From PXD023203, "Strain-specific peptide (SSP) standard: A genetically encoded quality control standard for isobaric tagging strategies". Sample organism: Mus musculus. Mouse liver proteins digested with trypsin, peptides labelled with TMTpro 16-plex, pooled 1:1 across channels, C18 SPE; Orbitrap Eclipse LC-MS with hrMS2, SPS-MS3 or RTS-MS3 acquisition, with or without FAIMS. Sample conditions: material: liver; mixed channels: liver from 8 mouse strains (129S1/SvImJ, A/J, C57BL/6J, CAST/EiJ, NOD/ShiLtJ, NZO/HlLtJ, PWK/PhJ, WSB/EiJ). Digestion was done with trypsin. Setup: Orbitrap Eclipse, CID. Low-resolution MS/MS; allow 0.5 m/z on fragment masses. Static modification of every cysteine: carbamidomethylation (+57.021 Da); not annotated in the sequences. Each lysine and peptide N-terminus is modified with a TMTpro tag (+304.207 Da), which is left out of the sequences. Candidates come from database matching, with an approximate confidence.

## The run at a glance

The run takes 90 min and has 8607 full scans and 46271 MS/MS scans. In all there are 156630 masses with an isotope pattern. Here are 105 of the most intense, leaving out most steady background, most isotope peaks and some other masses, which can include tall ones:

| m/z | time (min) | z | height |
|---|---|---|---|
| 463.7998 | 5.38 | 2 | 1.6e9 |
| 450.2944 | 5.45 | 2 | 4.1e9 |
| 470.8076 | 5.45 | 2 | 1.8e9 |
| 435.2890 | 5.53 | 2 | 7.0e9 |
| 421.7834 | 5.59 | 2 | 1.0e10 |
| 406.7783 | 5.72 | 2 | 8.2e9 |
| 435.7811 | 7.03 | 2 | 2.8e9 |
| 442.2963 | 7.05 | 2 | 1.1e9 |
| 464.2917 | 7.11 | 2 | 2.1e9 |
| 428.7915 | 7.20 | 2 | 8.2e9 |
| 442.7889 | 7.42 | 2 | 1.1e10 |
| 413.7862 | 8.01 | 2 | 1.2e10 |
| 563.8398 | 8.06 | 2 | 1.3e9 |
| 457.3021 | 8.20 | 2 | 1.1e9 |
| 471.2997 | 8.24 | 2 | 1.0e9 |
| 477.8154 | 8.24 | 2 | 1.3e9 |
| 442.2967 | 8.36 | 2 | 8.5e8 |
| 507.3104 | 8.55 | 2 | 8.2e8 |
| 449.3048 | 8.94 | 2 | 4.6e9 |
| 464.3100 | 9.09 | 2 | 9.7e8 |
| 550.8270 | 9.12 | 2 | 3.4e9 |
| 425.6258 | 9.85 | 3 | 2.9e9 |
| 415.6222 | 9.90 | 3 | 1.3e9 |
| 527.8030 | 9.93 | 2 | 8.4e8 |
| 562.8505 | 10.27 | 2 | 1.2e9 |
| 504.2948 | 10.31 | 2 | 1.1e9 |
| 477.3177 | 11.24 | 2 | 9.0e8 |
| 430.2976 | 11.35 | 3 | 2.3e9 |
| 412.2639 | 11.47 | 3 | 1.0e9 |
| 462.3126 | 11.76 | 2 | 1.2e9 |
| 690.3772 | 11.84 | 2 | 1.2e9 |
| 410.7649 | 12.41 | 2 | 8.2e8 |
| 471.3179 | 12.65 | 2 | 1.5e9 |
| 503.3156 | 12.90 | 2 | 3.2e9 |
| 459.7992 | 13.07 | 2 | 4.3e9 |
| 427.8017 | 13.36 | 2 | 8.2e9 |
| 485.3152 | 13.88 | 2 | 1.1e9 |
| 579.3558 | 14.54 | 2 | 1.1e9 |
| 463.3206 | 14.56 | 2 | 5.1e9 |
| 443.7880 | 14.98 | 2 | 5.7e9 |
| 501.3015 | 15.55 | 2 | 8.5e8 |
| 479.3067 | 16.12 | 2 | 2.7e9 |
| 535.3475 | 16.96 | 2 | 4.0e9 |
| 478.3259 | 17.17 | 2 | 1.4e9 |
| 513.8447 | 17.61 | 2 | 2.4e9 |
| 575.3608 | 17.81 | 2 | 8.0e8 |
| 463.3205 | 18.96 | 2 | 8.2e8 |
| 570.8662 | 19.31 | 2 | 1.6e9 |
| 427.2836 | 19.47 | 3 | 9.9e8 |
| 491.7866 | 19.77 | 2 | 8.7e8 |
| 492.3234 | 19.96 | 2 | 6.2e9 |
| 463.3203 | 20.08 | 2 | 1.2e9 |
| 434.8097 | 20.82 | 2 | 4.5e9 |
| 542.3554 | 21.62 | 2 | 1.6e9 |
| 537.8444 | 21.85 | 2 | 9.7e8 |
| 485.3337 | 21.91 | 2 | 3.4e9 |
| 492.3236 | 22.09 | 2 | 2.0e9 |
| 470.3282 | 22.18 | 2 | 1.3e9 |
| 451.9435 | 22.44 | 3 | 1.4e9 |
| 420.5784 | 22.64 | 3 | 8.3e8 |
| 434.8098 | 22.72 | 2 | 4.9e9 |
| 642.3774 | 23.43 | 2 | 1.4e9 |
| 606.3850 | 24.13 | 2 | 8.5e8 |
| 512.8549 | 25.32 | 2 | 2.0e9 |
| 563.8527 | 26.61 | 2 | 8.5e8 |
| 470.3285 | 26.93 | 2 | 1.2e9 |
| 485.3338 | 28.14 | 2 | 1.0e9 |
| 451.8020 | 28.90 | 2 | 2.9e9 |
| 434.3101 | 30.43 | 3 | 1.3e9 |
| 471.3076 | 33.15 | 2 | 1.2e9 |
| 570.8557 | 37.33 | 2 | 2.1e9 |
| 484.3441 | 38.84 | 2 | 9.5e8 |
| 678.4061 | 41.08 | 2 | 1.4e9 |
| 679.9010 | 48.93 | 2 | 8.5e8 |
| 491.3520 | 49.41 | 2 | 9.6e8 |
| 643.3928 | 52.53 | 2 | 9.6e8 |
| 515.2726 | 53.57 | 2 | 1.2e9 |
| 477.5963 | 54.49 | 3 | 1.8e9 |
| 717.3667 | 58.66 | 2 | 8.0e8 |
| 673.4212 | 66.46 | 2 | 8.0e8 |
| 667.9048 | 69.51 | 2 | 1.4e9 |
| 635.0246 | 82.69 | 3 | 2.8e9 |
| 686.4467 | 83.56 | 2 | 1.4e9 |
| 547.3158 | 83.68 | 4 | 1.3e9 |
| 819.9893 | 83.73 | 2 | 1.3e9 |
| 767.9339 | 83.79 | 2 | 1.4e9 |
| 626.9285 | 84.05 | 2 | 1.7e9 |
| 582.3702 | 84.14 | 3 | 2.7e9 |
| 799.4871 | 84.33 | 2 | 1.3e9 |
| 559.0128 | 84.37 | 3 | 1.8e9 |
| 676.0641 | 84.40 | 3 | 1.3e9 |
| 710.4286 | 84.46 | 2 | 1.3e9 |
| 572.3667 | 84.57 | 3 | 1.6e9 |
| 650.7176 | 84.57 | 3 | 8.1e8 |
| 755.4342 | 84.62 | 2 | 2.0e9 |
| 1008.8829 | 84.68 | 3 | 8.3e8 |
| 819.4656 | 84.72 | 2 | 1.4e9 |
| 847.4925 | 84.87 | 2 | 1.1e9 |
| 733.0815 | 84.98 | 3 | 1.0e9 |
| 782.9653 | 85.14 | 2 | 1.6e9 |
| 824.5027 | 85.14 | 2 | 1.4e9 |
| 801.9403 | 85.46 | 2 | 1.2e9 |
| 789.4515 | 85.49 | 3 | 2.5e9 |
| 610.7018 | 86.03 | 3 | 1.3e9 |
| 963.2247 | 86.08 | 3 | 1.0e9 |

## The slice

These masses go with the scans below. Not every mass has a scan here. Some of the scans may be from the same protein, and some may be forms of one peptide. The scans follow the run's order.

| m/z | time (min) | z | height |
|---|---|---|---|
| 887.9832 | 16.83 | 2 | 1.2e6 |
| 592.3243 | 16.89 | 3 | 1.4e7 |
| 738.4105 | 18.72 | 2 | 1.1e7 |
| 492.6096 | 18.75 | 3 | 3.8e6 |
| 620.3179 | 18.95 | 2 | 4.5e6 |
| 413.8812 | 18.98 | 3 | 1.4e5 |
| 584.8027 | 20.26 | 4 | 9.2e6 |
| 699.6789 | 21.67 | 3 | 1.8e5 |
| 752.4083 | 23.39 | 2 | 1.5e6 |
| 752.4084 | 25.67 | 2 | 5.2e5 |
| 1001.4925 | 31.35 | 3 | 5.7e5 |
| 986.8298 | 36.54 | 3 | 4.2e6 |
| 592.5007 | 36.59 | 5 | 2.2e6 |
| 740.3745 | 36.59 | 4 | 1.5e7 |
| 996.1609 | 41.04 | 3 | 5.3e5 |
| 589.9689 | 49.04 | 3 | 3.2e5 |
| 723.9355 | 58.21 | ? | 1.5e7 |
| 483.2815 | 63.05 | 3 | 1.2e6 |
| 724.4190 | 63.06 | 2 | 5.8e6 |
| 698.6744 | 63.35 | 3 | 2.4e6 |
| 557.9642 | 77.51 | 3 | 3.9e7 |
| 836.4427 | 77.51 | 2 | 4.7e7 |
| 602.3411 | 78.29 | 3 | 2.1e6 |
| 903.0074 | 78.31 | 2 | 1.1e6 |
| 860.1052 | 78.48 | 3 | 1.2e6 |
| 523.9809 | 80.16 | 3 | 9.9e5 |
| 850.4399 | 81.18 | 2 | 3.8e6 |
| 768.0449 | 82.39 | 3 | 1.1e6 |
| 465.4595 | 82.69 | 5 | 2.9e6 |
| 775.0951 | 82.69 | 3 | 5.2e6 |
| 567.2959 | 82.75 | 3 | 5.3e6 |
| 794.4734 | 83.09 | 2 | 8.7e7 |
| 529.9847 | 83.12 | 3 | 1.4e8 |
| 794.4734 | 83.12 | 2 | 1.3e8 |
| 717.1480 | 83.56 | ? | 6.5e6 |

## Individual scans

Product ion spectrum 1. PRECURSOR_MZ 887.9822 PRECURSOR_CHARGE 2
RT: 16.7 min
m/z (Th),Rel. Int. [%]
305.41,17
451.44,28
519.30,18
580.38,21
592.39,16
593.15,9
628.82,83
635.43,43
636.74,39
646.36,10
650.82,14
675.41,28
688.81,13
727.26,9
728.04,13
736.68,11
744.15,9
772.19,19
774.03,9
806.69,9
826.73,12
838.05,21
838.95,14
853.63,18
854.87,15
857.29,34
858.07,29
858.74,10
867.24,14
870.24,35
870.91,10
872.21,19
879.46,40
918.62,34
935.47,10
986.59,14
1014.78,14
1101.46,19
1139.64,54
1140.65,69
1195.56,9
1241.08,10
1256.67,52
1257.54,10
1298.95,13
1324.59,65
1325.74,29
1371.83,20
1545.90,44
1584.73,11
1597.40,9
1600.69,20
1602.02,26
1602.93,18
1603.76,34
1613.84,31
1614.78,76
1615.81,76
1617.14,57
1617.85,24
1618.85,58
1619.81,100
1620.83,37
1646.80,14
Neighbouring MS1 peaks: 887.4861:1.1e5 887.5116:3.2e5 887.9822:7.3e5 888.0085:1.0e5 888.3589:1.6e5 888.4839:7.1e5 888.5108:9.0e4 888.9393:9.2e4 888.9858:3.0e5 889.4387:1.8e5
Best hit: VDRNENYEK
Reliability: confident
Alternatives: -
Source protein: Fatty acid-binding protein, intestinal (Fabp2, P55050)
What each peak is: {"451.44": "y1", "519.30": "b2", "580.38": "y2", "628.82": "y7^2", "675.41": "b3", "857.29": "y4", "879.46": "precursor-H2O^2", "918.62": "b5", "986.59": "y5", "1195.56": "b7", "1256.67": "y7", "1257.54": "y7 iso1", "1324.59": "b8", "1325.74": "b8 iso1", "1371.83": "y8"}

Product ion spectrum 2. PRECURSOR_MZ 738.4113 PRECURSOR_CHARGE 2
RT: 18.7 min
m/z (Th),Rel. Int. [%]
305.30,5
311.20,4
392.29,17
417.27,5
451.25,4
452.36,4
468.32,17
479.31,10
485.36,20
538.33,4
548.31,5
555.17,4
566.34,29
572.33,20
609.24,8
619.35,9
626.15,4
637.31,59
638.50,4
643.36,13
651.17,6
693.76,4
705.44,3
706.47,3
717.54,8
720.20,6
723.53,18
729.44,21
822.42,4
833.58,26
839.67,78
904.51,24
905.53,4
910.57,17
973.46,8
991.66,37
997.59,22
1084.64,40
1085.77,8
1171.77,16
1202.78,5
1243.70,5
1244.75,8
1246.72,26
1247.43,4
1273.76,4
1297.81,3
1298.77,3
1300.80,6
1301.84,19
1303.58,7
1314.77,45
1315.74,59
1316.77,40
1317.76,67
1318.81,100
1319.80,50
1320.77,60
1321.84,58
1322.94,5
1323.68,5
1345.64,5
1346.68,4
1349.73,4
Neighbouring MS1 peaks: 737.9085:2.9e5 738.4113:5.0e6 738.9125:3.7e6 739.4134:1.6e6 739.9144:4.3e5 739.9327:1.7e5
Best hit: SSSAPVASPNVR
Reliability: confident
Alternatives: -
Source protein: Pyruvate carboxylase, mitochondrial (Pc, Q05920)
What each peak is: {"392.29": "b1", "451.25": "a2", "468.32": "y4-NH3", "479.31": "b2", "485.36": "y4", "538.33": "a3", "548.31": "b3-H2O", "566.34": "b3", "572.33": "y5", "619.35": "b4-H2O", "637.31": "b4", "638.50": "b4 iso1", "643.36": "y6", "729.44": "precursor-H2O^2", "822.42": "y8-NH3", "833.58": "b6", "839.67": "y8", "904.51": "b7", "905.53": "b7 iso1", "910.57": "y9", "991.66": "b8", "997.59": "y10", "1084.64": "y11", "1085.77": "y11 iso1", "1202.78": "b10", "1273.76": "a11", "1301.84": "b11"}

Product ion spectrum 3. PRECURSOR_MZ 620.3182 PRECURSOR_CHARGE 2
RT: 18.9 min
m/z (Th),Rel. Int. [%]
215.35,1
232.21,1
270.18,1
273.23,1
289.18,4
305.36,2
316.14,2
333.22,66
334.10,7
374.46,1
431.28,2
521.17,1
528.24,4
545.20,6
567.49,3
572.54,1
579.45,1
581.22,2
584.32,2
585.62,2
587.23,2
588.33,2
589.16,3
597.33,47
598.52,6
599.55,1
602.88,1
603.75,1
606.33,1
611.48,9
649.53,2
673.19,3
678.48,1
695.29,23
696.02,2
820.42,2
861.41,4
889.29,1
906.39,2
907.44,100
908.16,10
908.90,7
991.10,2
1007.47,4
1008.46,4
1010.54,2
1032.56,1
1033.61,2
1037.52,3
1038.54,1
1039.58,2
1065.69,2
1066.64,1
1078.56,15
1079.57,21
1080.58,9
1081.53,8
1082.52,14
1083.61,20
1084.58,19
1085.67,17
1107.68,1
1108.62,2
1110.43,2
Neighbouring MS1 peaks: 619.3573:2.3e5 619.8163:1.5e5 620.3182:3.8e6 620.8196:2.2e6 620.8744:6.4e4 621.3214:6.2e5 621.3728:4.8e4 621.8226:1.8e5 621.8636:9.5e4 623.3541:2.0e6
Best hit: S(+27.99)FQPDTGR
Reliability: fairly confident
Alternatives: -
Source protein: Pyruvate carboxylase, mitochondrial (Pc, Q05920)
What each peak is: {"316.14": "y3-NH3", "333.22": "y3", "528.24": "y5-NH3", "545.20": "y5", "611.48": "precursor-H2O^2", "673.19": "y6", "695.29": "b3", "907.44": "b5", "1008.46": "b6", "1037.52": "a7"}

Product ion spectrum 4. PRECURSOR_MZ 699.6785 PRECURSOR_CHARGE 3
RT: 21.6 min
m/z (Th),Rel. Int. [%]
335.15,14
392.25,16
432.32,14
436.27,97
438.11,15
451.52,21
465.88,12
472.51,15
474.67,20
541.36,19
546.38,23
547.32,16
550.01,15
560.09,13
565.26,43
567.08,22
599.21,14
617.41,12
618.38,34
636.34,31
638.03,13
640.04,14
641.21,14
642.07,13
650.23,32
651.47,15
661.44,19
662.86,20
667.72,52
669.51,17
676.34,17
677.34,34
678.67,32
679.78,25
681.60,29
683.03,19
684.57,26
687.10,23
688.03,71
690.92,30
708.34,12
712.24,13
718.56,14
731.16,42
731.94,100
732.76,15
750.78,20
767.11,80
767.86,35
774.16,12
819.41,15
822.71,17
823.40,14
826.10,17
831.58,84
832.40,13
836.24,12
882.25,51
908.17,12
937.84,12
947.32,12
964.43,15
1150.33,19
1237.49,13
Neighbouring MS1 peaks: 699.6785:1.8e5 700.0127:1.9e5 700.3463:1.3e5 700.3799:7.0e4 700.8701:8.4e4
Best hit: AAVATTQGEQEAAETCR
Reliability: confident
Alternatives: -
Source protein: Nucleolar complex protein 2 homolog (Noc2l, Q9WV70)
What each peak is: {"335.15": "y2", "436.27": "y3", "546.38": "b3", "565.26": "y4", "617.41": "b4", "636.34": "y5", "640.04": "y11^2", "687.10": "b11-H2O^2", "718.56": "b5", "731.16": "b12^2", "767.11": "b13^2", "819.41": "b6 or y7-NH3", "826.10": "y15^2", "831.58": "b14^2", "836.24": "y7", "882.25": "b15^2", "964.43": "y8", "1150.33": "y10"}

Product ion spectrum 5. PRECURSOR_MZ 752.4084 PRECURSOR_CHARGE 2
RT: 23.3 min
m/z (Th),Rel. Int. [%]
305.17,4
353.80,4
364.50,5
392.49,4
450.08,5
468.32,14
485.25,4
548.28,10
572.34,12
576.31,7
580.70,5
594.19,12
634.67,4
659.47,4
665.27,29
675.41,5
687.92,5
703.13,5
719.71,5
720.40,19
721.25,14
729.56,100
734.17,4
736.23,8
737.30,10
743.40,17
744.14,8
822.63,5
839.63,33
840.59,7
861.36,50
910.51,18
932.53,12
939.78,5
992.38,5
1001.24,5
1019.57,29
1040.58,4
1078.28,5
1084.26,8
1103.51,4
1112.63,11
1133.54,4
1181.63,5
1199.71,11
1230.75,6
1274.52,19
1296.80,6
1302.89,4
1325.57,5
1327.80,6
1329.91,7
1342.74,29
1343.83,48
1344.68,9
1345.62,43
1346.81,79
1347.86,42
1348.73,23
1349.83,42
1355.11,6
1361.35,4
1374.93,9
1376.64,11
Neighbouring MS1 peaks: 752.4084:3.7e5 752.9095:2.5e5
Best hit: SS(+27.99)SAPVASPNVR
Reliability: tentative
Alternatives: SSS(+27.99)APVASPNVR (tentative)
Localization is not certain.
Source protein: Pyruvate carboxylase, mitochondrial (Pc, Q05920)
What each peak is, assuming the first: {"468.32": "y4-NH3", "485.25": "y4", "572.34": "y5", "576.31": "b3-H2O", "594.19": "b3", "665.27": "b4", "743.40": "precursor-H2O^2", "839.63": "y8", "840.59": "y8 iso1", "861.36": "b6", "910.51": "y9", "932.53": "b7", "1019.57": "b8", "1112.63": "y11", "1230.75": "b10"}

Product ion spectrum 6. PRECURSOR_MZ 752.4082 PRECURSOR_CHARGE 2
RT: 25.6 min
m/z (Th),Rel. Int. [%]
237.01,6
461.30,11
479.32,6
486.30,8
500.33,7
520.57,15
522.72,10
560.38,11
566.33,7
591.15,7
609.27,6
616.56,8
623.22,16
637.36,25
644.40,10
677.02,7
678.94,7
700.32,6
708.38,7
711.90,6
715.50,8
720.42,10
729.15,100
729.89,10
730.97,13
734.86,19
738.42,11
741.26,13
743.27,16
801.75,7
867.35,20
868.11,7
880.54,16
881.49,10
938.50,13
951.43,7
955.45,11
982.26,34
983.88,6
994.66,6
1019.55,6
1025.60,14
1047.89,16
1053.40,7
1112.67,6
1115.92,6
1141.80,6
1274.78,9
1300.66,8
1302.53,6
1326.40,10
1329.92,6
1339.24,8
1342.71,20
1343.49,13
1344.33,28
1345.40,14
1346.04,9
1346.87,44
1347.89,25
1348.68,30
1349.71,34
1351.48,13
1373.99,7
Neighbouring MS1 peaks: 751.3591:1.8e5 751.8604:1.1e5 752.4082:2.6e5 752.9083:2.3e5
Best hit: SSSAPVAS(+27.99)PNVR
Reliability: doubtful
Alternatives: -
Source protein: Pyruvate carboxylase, mitochondrial (Pc, Q05920), if the peptide is right
What each peak is: {"461.30": "b2-H2O", "479.32": "b2", "566.33": "b3", "609.27": "a4", "637.36": "b4", "743.27": "precursor-H2O^2", "867.35": "y8", "938.50": "y9", "1019.55": "b8", "1025.60": "y10", "1112.67": "y11", "1329.92": "b11"}

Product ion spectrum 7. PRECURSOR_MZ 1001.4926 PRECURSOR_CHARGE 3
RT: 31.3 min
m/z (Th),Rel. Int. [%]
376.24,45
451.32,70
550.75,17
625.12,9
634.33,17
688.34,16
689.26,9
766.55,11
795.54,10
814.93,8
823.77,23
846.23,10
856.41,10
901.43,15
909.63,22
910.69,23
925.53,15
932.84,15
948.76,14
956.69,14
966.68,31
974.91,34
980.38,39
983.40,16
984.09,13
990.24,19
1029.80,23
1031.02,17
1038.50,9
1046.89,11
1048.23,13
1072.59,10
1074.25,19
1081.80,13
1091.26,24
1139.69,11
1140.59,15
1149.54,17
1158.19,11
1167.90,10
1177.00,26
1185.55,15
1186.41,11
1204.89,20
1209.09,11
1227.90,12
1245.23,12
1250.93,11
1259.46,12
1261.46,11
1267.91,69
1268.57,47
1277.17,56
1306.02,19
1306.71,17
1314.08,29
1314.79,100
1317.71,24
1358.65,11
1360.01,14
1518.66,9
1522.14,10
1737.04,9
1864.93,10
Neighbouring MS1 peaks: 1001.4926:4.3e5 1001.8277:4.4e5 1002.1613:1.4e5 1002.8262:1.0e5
Best hit: APNTPASGANGDGSM(+15.99)SQTQSGS(+27.99)TVK
Reliability: tentative
Alternatives: APNTPASGANGDGSM(+15.99)SQTQSGST(+27.99)VK (doubtful); APNTPASGANGDGSM(+15.99)SQTQS(+27.99)GSTVK (doubtful)
Localization is not certain.
Source protein: Protease 1 (P15636, Achromobacter lyticus), a common contaminant
What each peak is, assuming the first: {"376.24": "b1", "451.32": "y1", "550.75": "y2", "766.55": "y4", "823.77": "y5 or y13^2", "909.63": "y15^2", "910.69": "y6", "932.84": "b17^2", "966.68": "y16^2", "983.40": "b18^2", "1074.25": "y19^2", "1081.80": "b20-H2O^2", "1139.69": "y8", "1158.19": "y21^2", "1167.90": "b22-H2O^2 or b10-H2O", "1177.00": "b22^2", "1250.93": "y9-NH3", "1267.91": "y9"}

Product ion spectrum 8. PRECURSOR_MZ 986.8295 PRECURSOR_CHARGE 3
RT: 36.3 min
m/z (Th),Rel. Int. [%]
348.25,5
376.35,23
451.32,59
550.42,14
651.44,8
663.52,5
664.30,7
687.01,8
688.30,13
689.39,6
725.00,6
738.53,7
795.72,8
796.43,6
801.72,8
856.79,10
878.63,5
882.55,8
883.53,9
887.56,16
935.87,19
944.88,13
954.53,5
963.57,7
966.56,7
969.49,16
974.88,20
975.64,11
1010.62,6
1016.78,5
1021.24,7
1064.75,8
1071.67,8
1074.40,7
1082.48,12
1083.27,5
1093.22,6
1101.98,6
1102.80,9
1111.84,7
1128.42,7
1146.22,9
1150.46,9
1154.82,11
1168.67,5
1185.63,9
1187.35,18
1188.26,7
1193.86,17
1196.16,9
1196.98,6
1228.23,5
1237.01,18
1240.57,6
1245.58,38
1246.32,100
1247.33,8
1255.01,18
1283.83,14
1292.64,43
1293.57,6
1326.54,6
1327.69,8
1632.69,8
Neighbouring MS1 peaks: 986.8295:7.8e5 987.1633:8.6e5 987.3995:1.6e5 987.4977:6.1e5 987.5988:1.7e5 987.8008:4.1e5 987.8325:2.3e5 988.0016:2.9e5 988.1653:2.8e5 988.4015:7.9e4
Best hit: APNTPASGANGDGSMSQTQSGSTVK
Reliability: confident
Alternatives: -
Source protein: Protease 1 (P15636, Achromobacter lyticus), a common contaminant
What each peak is: {"348.25": "a1", "376.35": "b1", "451.32": "y1", "550.42": "y2", "651.44": "y3", "688.30": "b4", "689.39": "b4 iso1", "738.53": "y4", "801.72": "y13^2", "878.63": "y15-H2O^2", "882.55": "y6", "887.56": "y15^2", "944.88": "y16^2", "974.88": "b18^2", "1010.62": "y7", "1071.67": "b9", "1082.48": "b20^2", "1101.98": "b21-H2O^2", "1154.82": "b22^2", "1168.67": "b10-NH3", "1185.63": "b10", "1196.16": "b23-H2O^2", "1245.58": "b24-H2O^2", "1255.01": "b24^2", "1632.69": "b15"}

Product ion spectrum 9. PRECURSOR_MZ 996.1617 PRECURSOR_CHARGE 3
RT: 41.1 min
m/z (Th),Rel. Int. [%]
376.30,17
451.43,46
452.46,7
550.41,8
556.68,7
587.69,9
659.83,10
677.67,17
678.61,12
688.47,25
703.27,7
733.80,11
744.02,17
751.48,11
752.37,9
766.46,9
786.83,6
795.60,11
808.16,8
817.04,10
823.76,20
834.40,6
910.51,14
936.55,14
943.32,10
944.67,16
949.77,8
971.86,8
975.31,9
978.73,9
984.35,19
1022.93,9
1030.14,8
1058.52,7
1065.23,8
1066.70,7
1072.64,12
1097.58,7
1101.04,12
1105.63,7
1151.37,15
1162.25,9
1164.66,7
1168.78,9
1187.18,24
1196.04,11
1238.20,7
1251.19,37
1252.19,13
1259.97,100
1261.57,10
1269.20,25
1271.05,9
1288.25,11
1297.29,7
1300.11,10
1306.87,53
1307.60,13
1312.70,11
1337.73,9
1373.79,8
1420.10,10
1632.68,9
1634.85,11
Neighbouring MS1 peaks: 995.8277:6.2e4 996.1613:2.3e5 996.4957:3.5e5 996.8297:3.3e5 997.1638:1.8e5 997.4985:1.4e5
Relative to scan 8, this peptide measures about 28.00 Da heavier. Recurring here: that scan's b1, b4, b15, b18^2, y1 and y2. Moved by the same mass, divided by the ion's charge: that scan's b22^2 to 1168.78, y4 to 766.46, y6 to 910.51.
Best hit: APNTPASGANGDGSMSQTQSGS(+27.99)TVK
Reliability: tentative
Alternatives: APNTPASGANGDGSMSQTQSGST(+27.99)VK (doubtful)
Localization is not certain.
Source protein: Protease 1 (P15636, Achromobacter lyticus), a common contaminant
What each peak is, assuming the first: {"376.30": "b1", "451.43": "y1", "452.46": "y1 iso1", "550.41": "y2", "688.47": "b4", "751.48": "b14^2", "766.46": "y4", "786.83": "y12^2", "808.16": "b15-H2O^2", "817.04": "b15^2", "910.51": "y6", "975.31": "b18^2", "1022.93": "y18^2", "1030.14": "b19-H2O^2", "1168.78": "b22^2", "1259.97": "b24-H2O^2", "1297.29": "y24-H2O^2", "1337.73": "y10-NH3", "1632.68": "b15"}

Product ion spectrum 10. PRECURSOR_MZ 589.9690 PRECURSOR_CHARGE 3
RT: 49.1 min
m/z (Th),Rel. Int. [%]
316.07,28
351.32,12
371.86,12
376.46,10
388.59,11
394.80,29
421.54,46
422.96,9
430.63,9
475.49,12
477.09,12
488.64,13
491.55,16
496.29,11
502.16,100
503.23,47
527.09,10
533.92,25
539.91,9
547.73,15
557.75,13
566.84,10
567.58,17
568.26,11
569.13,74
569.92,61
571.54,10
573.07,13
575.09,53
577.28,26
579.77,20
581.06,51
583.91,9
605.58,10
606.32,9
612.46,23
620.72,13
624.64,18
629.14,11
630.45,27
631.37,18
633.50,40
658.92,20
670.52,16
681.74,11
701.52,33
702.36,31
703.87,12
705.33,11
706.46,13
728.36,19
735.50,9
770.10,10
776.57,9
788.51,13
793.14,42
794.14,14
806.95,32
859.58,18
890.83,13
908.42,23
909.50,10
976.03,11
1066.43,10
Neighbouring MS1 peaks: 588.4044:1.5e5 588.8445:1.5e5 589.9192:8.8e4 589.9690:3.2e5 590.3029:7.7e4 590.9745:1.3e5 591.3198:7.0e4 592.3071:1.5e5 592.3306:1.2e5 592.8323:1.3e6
Best hit: ADPLSADYQPETR isolated at M+1
Reliability: confident
Alternatives: -
Source protein: Heparan-alpha-glucosaminide N-acetyltransferase (Hgsnat, Q3UDW8)
What each peak is: {"376.46": "b1", "421.54": "b6-H2O^2", "430.63": "b6^2", "502.16": "y4", "533.92": "y9^2", "569.13": "b8^2", "583.91": "precursor-H2O^3", "630.45": "y5", "633.50": "b9^2", "701.52": "b4", "788.51": "b5", "859.58": "b6", "908.42": "y7", "909.50": "y7 iso1", "1066.43": "y9"}

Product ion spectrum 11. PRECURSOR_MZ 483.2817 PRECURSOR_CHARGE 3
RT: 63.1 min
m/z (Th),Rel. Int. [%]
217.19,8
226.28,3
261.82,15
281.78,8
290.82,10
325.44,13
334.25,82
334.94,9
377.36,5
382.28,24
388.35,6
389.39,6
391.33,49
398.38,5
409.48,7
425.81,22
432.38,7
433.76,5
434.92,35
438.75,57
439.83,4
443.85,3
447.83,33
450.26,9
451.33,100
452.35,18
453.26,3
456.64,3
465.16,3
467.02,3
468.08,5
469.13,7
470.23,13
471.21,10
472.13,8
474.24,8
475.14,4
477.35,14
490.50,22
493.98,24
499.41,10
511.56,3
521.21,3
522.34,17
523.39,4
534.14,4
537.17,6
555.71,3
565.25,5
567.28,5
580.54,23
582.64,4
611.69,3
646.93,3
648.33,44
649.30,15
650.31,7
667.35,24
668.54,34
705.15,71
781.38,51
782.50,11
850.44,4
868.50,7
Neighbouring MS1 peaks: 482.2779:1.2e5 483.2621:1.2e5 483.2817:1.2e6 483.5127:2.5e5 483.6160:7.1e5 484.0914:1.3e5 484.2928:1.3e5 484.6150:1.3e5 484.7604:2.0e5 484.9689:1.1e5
Best hit: FDTISEK
Reliability: confident
Alternatives: -
Source protein: Antithrombin-III (Serpinc1, P32261)
What each peak is: {"290.82": "y2^2", "334.25": "y3^2", "425.81": "b5-H2O^2", "434.92": "b5^2", "451.33": "y1", "477.35": "precursor-H2O^3", "567.28": "b2", "580.54": "y2", "667.35": "y3", "668.54": "b3", "781.38": "b4", "782.50": "b4 iso1", "868.50": "b5"}

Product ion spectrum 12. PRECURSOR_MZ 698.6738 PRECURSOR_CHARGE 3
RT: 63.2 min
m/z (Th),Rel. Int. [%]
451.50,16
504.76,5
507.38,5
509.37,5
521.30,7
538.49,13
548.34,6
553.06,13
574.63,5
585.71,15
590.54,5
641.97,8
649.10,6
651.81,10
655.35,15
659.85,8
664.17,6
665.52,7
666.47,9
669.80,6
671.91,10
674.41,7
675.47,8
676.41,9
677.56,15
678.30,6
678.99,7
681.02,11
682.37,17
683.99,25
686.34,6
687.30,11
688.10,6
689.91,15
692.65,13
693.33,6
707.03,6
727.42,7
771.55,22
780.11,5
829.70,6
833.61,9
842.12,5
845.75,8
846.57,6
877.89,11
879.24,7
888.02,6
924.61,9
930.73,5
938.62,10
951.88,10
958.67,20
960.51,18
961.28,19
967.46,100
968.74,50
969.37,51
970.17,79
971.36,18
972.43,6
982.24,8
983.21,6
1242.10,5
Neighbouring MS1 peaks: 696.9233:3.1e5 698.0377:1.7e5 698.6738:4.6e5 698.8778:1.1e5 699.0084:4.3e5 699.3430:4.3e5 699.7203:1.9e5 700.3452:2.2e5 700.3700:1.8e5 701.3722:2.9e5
Best hit: VVHSYEELEENYTR + a sodium ion in place of a proton (+21.982 Da) (site open)
Reliability: fairly confident
Alternatives: -
Source protein: Pyruvate carboxylase, mitochondrial (Pc, Q05920)
What each peak is: {"538.49": "y8^2", "553.06": "y4", "682.37": "y5", "692.65": "precursor-H2O^3", "707.03": "b9^2", "727.42": "b4", "771.55": "b10^2", "960.51": "b13^2"}

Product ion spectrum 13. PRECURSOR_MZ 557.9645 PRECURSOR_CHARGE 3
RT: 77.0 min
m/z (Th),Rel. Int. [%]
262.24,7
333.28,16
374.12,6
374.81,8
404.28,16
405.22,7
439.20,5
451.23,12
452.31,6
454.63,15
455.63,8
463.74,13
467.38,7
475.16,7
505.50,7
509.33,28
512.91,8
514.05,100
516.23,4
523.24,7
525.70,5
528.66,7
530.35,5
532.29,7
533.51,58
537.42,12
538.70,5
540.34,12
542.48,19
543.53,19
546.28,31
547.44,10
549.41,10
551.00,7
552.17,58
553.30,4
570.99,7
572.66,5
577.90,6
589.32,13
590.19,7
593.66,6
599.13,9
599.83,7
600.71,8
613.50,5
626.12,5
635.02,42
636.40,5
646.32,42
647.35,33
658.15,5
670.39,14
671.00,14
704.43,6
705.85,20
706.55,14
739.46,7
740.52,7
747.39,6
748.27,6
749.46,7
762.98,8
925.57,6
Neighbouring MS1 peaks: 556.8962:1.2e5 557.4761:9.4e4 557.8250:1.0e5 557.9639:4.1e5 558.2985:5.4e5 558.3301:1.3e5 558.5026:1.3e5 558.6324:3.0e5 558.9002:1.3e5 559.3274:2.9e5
Best hit: VFTSWTGGGAAASR
Reliability: confident
Alternatives: -
Source protein: Protease 1 (P15636, Achromobacter lyticus), a common contaminant
What each peak is: {"262.24": "y2", "333.28": "y3", "404.28": "y4 or b1", "467.38": "y10^2", "532.29": "y6", "533.51": "b7-H2O^2", "542.48": "b7^2", "552.17": "precursor-H2O^3", "589.32": "y7", "590.19": "y7 iso1", "599.13": "b9^2", "635.02": "b10^2 or y13^2", "646.32": "y8", "670.39": "b11^2", "705.85": "b12^2", "739.46": "b4", "747.39": "y9", "749.46": "b13^2", "925.57": "b5"}

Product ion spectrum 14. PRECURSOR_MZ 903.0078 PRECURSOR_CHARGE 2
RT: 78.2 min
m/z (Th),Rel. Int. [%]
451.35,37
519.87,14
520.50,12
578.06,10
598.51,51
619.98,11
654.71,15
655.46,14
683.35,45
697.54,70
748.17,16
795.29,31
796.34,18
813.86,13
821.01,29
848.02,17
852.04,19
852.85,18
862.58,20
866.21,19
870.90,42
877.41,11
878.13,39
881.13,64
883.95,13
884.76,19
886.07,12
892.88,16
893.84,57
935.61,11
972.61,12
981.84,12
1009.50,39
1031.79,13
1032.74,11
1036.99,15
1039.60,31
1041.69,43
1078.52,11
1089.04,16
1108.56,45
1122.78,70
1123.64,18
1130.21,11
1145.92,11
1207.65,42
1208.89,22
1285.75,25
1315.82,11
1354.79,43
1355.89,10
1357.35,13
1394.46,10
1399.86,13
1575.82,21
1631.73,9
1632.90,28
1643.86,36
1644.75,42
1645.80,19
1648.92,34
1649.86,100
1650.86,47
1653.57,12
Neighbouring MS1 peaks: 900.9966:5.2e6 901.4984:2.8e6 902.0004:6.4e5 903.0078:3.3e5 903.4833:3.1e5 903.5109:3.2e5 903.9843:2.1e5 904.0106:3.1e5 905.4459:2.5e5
Best hit: TNYPDNVVFK
Reliability: confident
Alternatives: -
Source protein: Pyruvate carboxylase, mitochondrial (Pc, Q05920)
What each peak is: {"451.35": "y1", "598.51": "y2", "655.46": "a3", "683.35": "b3", "697.54": "y3", "877.41": "b5-H2O", "893.84": "precursor-H2O^2", "1009.50": "b6", "1108.56": "b7", "1122.78": "y7", "1123.64": "y7 iso1", "1207.65": "b8", "1285.75": "y8", "1354.79": "b9", "1355.89": "b9 iso1", "1399.86": "y9"}

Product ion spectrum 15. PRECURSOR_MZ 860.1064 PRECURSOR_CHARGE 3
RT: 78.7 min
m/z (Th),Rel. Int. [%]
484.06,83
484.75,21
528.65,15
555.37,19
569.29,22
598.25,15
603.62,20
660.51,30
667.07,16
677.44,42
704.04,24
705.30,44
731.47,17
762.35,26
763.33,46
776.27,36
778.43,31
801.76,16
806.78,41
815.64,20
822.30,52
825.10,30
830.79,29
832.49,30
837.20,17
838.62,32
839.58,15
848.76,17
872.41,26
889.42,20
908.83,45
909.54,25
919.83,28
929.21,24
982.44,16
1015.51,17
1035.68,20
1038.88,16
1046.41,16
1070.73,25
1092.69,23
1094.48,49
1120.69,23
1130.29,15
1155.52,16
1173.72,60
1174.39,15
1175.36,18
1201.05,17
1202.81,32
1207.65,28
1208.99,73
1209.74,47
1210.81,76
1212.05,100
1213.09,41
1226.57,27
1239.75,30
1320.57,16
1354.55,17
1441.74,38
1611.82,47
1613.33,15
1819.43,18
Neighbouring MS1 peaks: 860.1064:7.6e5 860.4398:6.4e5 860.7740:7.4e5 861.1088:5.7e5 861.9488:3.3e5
Best hit: KDDGISFSSQT(+27.99)AWAGSER
Reliability: leaning
Alternatives: KDDGISFS(+27.99)SQTAWAGSER (doubtful); KDDGISFSS(+27.99)QTAWAGSER (doubtful)
Localization is not certain.
Source protein: Eukaryotic translation initiation factor 2 subunit 2 (Eif2s2, Q99L45)
What each peak is, assuming the first: {"484.75": "b3^2", "569.29": "b5^2", "705.30": "y6", "776.27": "y7", "806.78": "y15^2", "1015.51": "y9-H2O", "1094.48": "b15^2", "1120.69": "b5-NH3 or y10", "1202.81": "b17^2", "1207.65": "y11", "1354.55": "y12", "1441.74": "y13", "1611.82": "y15"}

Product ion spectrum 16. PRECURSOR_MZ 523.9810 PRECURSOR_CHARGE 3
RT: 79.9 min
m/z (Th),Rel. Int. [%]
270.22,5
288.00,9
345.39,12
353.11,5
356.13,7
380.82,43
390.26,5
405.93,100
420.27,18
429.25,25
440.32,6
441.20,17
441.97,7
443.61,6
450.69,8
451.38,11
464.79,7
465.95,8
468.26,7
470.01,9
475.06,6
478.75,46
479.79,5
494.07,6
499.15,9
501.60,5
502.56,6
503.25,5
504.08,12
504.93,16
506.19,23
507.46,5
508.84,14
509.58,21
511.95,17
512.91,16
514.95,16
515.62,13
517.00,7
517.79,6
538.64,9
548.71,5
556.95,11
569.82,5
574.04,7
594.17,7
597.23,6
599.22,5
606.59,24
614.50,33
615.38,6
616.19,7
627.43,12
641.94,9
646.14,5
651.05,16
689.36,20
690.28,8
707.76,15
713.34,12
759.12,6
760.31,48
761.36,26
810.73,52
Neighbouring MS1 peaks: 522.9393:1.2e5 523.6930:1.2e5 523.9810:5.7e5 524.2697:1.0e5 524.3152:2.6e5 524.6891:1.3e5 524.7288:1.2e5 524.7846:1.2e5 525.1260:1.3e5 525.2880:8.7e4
Best hit: VAVDAPVS(-18.01)SVALR
Reliability: tentative
Alternatives: VAVDAPVSS(-18.01)VALR (doubtful)
Localization is not certain.
Source protein: Regucalcin (Rgn, Q64374), if the peptide is right
What each peak is, assuming the first: {"380.82": "b5^2", "405.93": "y8^2", "420.27": "b6-H2O^2", "429.25": "b6^2", "441.20": "y9^2 or y4-NH3", "478.75": "b7^2", "499.15": "y10^2", "556.95": "b9^2", "606.59": "b10^2", "614.50": "y6", "615.38": "y6 iso1", "641.94": "b11^2", "689.36": "b4", "690.28": "b4 iso1", "713.34": "y7", "760.31": "b5", "761.36": "b5 iso1", "810.73": "y8"}

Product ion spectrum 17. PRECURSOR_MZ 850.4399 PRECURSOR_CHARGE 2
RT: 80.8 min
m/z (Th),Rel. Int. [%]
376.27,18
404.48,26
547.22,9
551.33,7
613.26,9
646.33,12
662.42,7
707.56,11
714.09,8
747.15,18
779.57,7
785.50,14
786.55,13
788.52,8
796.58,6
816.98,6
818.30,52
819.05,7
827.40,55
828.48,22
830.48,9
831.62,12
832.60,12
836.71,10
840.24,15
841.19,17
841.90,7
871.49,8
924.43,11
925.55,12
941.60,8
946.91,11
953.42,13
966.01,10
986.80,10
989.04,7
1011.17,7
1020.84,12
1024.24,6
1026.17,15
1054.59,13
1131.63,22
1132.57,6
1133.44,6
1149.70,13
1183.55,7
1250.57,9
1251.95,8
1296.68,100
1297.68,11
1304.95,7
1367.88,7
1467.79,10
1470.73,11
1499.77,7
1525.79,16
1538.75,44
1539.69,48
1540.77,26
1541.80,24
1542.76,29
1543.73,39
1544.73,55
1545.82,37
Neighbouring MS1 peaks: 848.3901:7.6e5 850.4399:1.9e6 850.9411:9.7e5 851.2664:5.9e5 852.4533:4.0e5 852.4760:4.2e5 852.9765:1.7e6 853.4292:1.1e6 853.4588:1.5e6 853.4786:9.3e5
Best hit: VFT(+27.99)SWTGGGAAASR
Reliability: leaning
Alternatives: VFTS(+27.99)WTGGGAAASR (doubtful)
Localization is not certain.
Source protein: Protease 1 (P15636, Achromobacter lyticus), a common contaminant
What each peak is, assuming the first: {"376.27": "a1", "404.48": "b1 or y4", "551.33": "b2", "646.33": "y8", "662.42": "b3-H2O", "925.55": "a5", "953.42": "b5", "1054.59": "b6", "1131.63": "y12-H2O", "1149.70": "y12", "1296.68": "y13", "1297.68": "y13 iso1", "1367.88": "b11", "1525.79": "b13"}

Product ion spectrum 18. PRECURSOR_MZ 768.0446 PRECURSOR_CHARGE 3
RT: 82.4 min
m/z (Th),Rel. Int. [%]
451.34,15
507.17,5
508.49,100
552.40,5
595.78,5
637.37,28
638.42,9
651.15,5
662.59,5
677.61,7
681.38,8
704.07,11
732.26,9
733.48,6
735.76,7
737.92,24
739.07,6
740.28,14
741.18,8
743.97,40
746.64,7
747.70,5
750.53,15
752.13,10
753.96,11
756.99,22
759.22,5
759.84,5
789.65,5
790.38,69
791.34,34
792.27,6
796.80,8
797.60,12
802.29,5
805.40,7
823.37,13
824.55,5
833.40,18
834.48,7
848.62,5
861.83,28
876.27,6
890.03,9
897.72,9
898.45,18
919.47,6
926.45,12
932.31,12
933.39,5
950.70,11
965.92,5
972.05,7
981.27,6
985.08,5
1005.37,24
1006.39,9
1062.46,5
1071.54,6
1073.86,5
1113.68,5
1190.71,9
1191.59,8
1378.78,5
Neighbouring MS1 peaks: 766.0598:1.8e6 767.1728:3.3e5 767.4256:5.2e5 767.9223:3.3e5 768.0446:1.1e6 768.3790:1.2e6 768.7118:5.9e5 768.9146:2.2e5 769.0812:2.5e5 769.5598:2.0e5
Best hit: DEQIPDGM(+15.99)CIDAEGK
Reliability: confident
Alternatives: -
Source protein: Regucalcin (Rgn, Q64374)
What each peak is: {"451.34": "y1", "508.49": "y2", "637.37": "y3", "638.42": "y3 iso1", "740.28": "b10^2", "756.99": "y11^2", "790.38": "b4", "791.34": "b4 iso1", "805.40": "y5-H2O", "823.37": "y5", "833.40": "b12^2", "897.72": "b13^2", "919.47": "y6-NH3", "926.45": "b14^2"}

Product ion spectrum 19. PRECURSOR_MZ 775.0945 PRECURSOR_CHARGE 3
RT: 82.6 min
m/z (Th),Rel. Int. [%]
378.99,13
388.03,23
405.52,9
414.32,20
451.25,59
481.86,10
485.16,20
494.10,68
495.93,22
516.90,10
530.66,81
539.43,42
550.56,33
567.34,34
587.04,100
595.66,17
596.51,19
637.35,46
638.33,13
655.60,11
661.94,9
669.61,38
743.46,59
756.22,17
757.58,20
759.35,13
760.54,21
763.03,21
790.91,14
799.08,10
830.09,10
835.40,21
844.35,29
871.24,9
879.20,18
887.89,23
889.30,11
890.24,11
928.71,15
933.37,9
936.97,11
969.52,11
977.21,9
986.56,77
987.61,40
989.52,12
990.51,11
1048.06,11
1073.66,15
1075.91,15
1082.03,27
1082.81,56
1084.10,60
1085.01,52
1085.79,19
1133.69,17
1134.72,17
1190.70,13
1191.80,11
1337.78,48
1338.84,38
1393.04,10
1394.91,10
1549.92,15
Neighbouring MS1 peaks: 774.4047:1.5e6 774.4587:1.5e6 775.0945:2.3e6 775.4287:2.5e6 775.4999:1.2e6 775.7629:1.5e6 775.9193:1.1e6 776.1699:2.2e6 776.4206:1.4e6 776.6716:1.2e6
Best hit: HQGSLYSLFPDHSVK
Reliability: confident
Alternatives: -
Source protein: Regucalcin (Rgn, Q64374)
What each peak is: {"388.03": "y4^2", "414.32": "a1 or b5^2", "451.25": "y1", "495.93": "b6^2", "539.43": "b7^2", "550.56": "y2", "567.34": "y7^2", "587.04": "b8-H2O^2", "637.35": "y3", "638.33": "y3 iso1", "669.61": "b9^2", "844.35": "b12^2", "887.89": "b13^2", "889.30": "y5", "936.97": "b14^2", "969.52": "y6-NH3", "986.56": "y6", "987.61": "y6 iso1", "1133.69": "y7", "1190.70": "b8", "1191.80": "b8 iso1", "1337.78": "b9", "1338.84": "b9 iso1", "1549.92": "b11"}

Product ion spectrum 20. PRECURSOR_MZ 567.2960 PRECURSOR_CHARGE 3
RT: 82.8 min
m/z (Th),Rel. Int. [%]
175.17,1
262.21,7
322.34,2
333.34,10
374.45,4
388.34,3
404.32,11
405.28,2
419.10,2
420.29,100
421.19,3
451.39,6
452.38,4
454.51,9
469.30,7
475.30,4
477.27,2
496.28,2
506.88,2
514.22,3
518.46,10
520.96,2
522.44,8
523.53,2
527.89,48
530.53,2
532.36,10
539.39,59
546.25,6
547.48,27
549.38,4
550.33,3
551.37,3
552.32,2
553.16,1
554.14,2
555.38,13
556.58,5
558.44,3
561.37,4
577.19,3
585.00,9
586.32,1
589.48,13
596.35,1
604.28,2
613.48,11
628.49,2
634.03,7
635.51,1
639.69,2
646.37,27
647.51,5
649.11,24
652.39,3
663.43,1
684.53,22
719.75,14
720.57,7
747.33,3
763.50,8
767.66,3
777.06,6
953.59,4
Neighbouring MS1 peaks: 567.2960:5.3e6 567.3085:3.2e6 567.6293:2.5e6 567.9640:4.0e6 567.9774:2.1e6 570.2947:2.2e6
Compared with scan 13, the neutral mass is about 27.99 Da heavier. Shared peaks include that scan's y2, y3, y6, y7, y8 and y9. Moved by the same mass, divided by the ion's charge: that scan's b5 to 953.59, b9^2 to 613.48, b11^2 to 684.53, b12^2 to 719.75, b13^2 to 763.50.
Best hit: VFTS(+27.99)WTGGGAAASR
Reliability: leaning
Alternatives: VFT(+27.99)SWTGGGAAASR (doubtful)
Localization is not certain.
Source protein: Protease 1 (P15636, Achromobacter lyticus), a common contaminant
What each peak is, assuming the first: {"262.21": "y2", "333.34": "y3", "374.45": "y9^2", "404.32": "y4 or b1", "475.30": "y5", "527.89": "b6^2", "532.36": "y6", "547.48": "b7-H2O^2", "585.00": "b8^2", "589.48": "y7", "613.48": "b9^2", "646.37": "y8", "647.51": "y8 iso1", "649.11": "y13^2 or b10^2", "652.39": "b3", "684.53": "b11^2", "719.75": "b12^2", "747.33": "y9", "763.50": "b13^2", "953.59": "b5"}

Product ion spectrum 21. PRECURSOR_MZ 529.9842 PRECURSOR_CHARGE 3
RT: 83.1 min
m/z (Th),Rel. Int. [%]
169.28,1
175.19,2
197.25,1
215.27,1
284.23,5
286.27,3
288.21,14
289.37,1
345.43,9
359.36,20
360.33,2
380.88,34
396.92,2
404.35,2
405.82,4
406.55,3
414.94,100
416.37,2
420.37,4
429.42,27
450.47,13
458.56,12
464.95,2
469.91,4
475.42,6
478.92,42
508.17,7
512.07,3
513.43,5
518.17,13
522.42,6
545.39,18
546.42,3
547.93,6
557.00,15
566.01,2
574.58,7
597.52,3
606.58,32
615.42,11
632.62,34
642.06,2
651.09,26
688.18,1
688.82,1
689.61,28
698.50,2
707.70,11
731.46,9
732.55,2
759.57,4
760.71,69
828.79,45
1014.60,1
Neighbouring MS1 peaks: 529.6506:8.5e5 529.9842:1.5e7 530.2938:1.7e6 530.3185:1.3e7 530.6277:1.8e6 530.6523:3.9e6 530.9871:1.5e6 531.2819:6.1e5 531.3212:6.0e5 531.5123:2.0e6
Best hit: VAVDAPVSSVALR
Reliability: confident
Alternatives: -
Source protein: Regucalcin (Rgn, Q64374)
What each peak is: {"175.19": "y1", "288.21": "y2", "345.43": "b4^2", "359.36": "y3", "360.33": "y3 iso1", "380.88": "b5^2", "404.35": "b1", "414.94": "y8^2", "429.42": "b6^2", "450.47": "y9^2", "458.56": "y4", "469.91": "b7-H2O^2", "475.42": "b2", "478.92": "b7^2", "508.17": "y10^2", "513.43": "b8-H2O^2", "522.42": "b8^2", "545.39": "y5", "546.42": "y5 iso1", "557.00": "b9-H2O^2", "566.01": "b9^2", "574.58": "b3", "606.58": "b10-H2O^2", "615.42": "b10^2 or y6-NH3", "632.62": "y6", "651.09": "b11^2", "689.61": "b4", "707.70": "b12^2", "731.46": "y7", "732.55": "y7 iso1", "760.71": "b5", "828.79": "y8"}

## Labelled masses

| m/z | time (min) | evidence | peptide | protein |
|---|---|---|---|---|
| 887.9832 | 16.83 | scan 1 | VDRNENYEK | Fabp2 |
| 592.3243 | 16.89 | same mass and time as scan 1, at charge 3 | VDRNENYEK | Fabp2 |
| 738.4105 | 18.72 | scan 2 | SSSAPVASPNVR | Pc |
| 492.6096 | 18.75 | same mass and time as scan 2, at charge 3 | SSSAPVASPNVR | Pc |
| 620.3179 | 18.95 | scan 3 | S(+27.99)FQPDTGR | Pc |
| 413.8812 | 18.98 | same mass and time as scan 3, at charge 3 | S(+27.99)FQPDTGR | Pc |
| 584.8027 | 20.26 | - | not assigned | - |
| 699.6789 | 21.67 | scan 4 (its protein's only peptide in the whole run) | AAVATTQGEQEAAETCR | Noc2l (rests on one peptide) |
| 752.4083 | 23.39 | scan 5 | SS(+27.99)SAPVASPNVR (site uncertain) | Pc |
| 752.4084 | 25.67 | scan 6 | SSSAPVAS(+27.99)PNVR (only a guess) | Pc, if the peptide is right |
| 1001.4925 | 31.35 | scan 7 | APNTPASGANGDGSM(+15.99)SQTQSGS(+27.99)TVK (site uncertain) | Protease 1 (P15636) of Achromobacter lyticus, a contaminant |
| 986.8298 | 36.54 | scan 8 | APNTPASGANGDGSMSQTQSGSTVK | Protease 1 (P15636) of Achromobacter lyticus, a contaminant |
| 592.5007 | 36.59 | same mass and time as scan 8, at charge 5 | APNTPASGANGDGSMSQTQSGSTVK | Protease 1 (P15636) of Achromobacter lyticus, a contaminant |
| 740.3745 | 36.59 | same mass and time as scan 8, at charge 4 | APNTPASGANGDGSMSQTQSGSTVK | Protease 1 (P15636) of Achromobacter lyticus, a contaminant |
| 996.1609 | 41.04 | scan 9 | APNTPASGANGDGSMSQTQSGS(+27.99)TVK (site uncertain) | Protease 1 (P15636) of Achromobacter lyticus, a contaminant |
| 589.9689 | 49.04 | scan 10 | ADPLSADYQPETR isolated at M+1 | Hgsnat |
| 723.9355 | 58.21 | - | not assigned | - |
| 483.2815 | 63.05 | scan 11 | FDTISEK | Serpinc1 |
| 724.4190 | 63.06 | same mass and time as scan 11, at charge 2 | FDTISEK | Serpinc1 |
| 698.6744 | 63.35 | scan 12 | VVHSYEELEENYTR + a sodium ion in place of a proton (+21.982 Da) (site open) | Pc |
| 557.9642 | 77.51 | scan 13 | VFTSWTGGGAAASR | Protease 1 (P15636) of Achromobacter lyticus, a contaminant |
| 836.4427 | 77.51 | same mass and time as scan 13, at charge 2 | VFTSWTGGGAAASR | Protease 1 (P15636) of Achromobacter lyticus, a contaminant |
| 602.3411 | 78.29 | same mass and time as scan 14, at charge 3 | TNYPDNVVFK | Pc |
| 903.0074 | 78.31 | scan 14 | TNYPDNVVFK | Pc |
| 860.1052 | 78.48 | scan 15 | KDDGISFSSQT(+27.99)AWAGSER (site uncertain) | Eif2s2 |
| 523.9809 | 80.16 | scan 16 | VAVDAPVS(-18.01)SVALR (only a guess) | Rgn, if the peptide is right |
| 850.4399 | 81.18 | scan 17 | VFT(+27.99)SWTGGGAAASR (site uncertain) | Protease 1 (P15636) of Achromobacter lyticus, a contaminant |
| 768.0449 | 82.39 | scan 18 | DEQIPDGM(+15.99)CIDAEGK | Rgn |
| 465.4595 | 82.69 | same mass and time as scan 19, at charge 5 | HQGSLYSLFPDHSVK | Rgn |
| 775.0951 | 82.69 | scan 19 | HQGSLYSLFPDHSVK | Rgn |
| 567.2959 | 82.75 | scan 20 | VFTS(+27.99)WTGGGAAASR (site uncertain) | Protease 1 (P15636) of Achromobacter lyticus, a contaminant |
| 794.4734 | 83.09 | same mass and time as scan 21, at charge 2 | VAVDAPVSSVALR | Rgn |
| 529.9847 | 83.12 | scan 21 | VAVDAPVSSVALR | Rgn |
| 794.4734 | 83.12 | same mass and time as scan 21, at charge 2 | VAVDAPVSSVALR | Rgn |
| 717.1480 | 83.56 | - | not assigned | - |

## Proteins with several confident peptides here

- Scans 2, 3, 5, 12 and 14: 4 peptides of Pyruvate carboxylase, mitochondrial (Pc, Q05920). These scans cover residues 19-30, 206-219, 386-393 and 652-661 of its 1178 residues. Scan 6 may belong here too.
- Scans 7, 8, 9, 13, 17 and 20: 2 peptides of Protease 1 (P15636, Achromobacter lyticus), a common contaminant. These scans cover residues 287-311 and 435-448 of its 653 residues.
- Scans 18, 19 and 21: 3 peptides of Regucalcin (Rgn, Q64374). These scans cover residues 52-64, 130-144 and 199-213 of its 299 residues. Scan 16 may belong here too.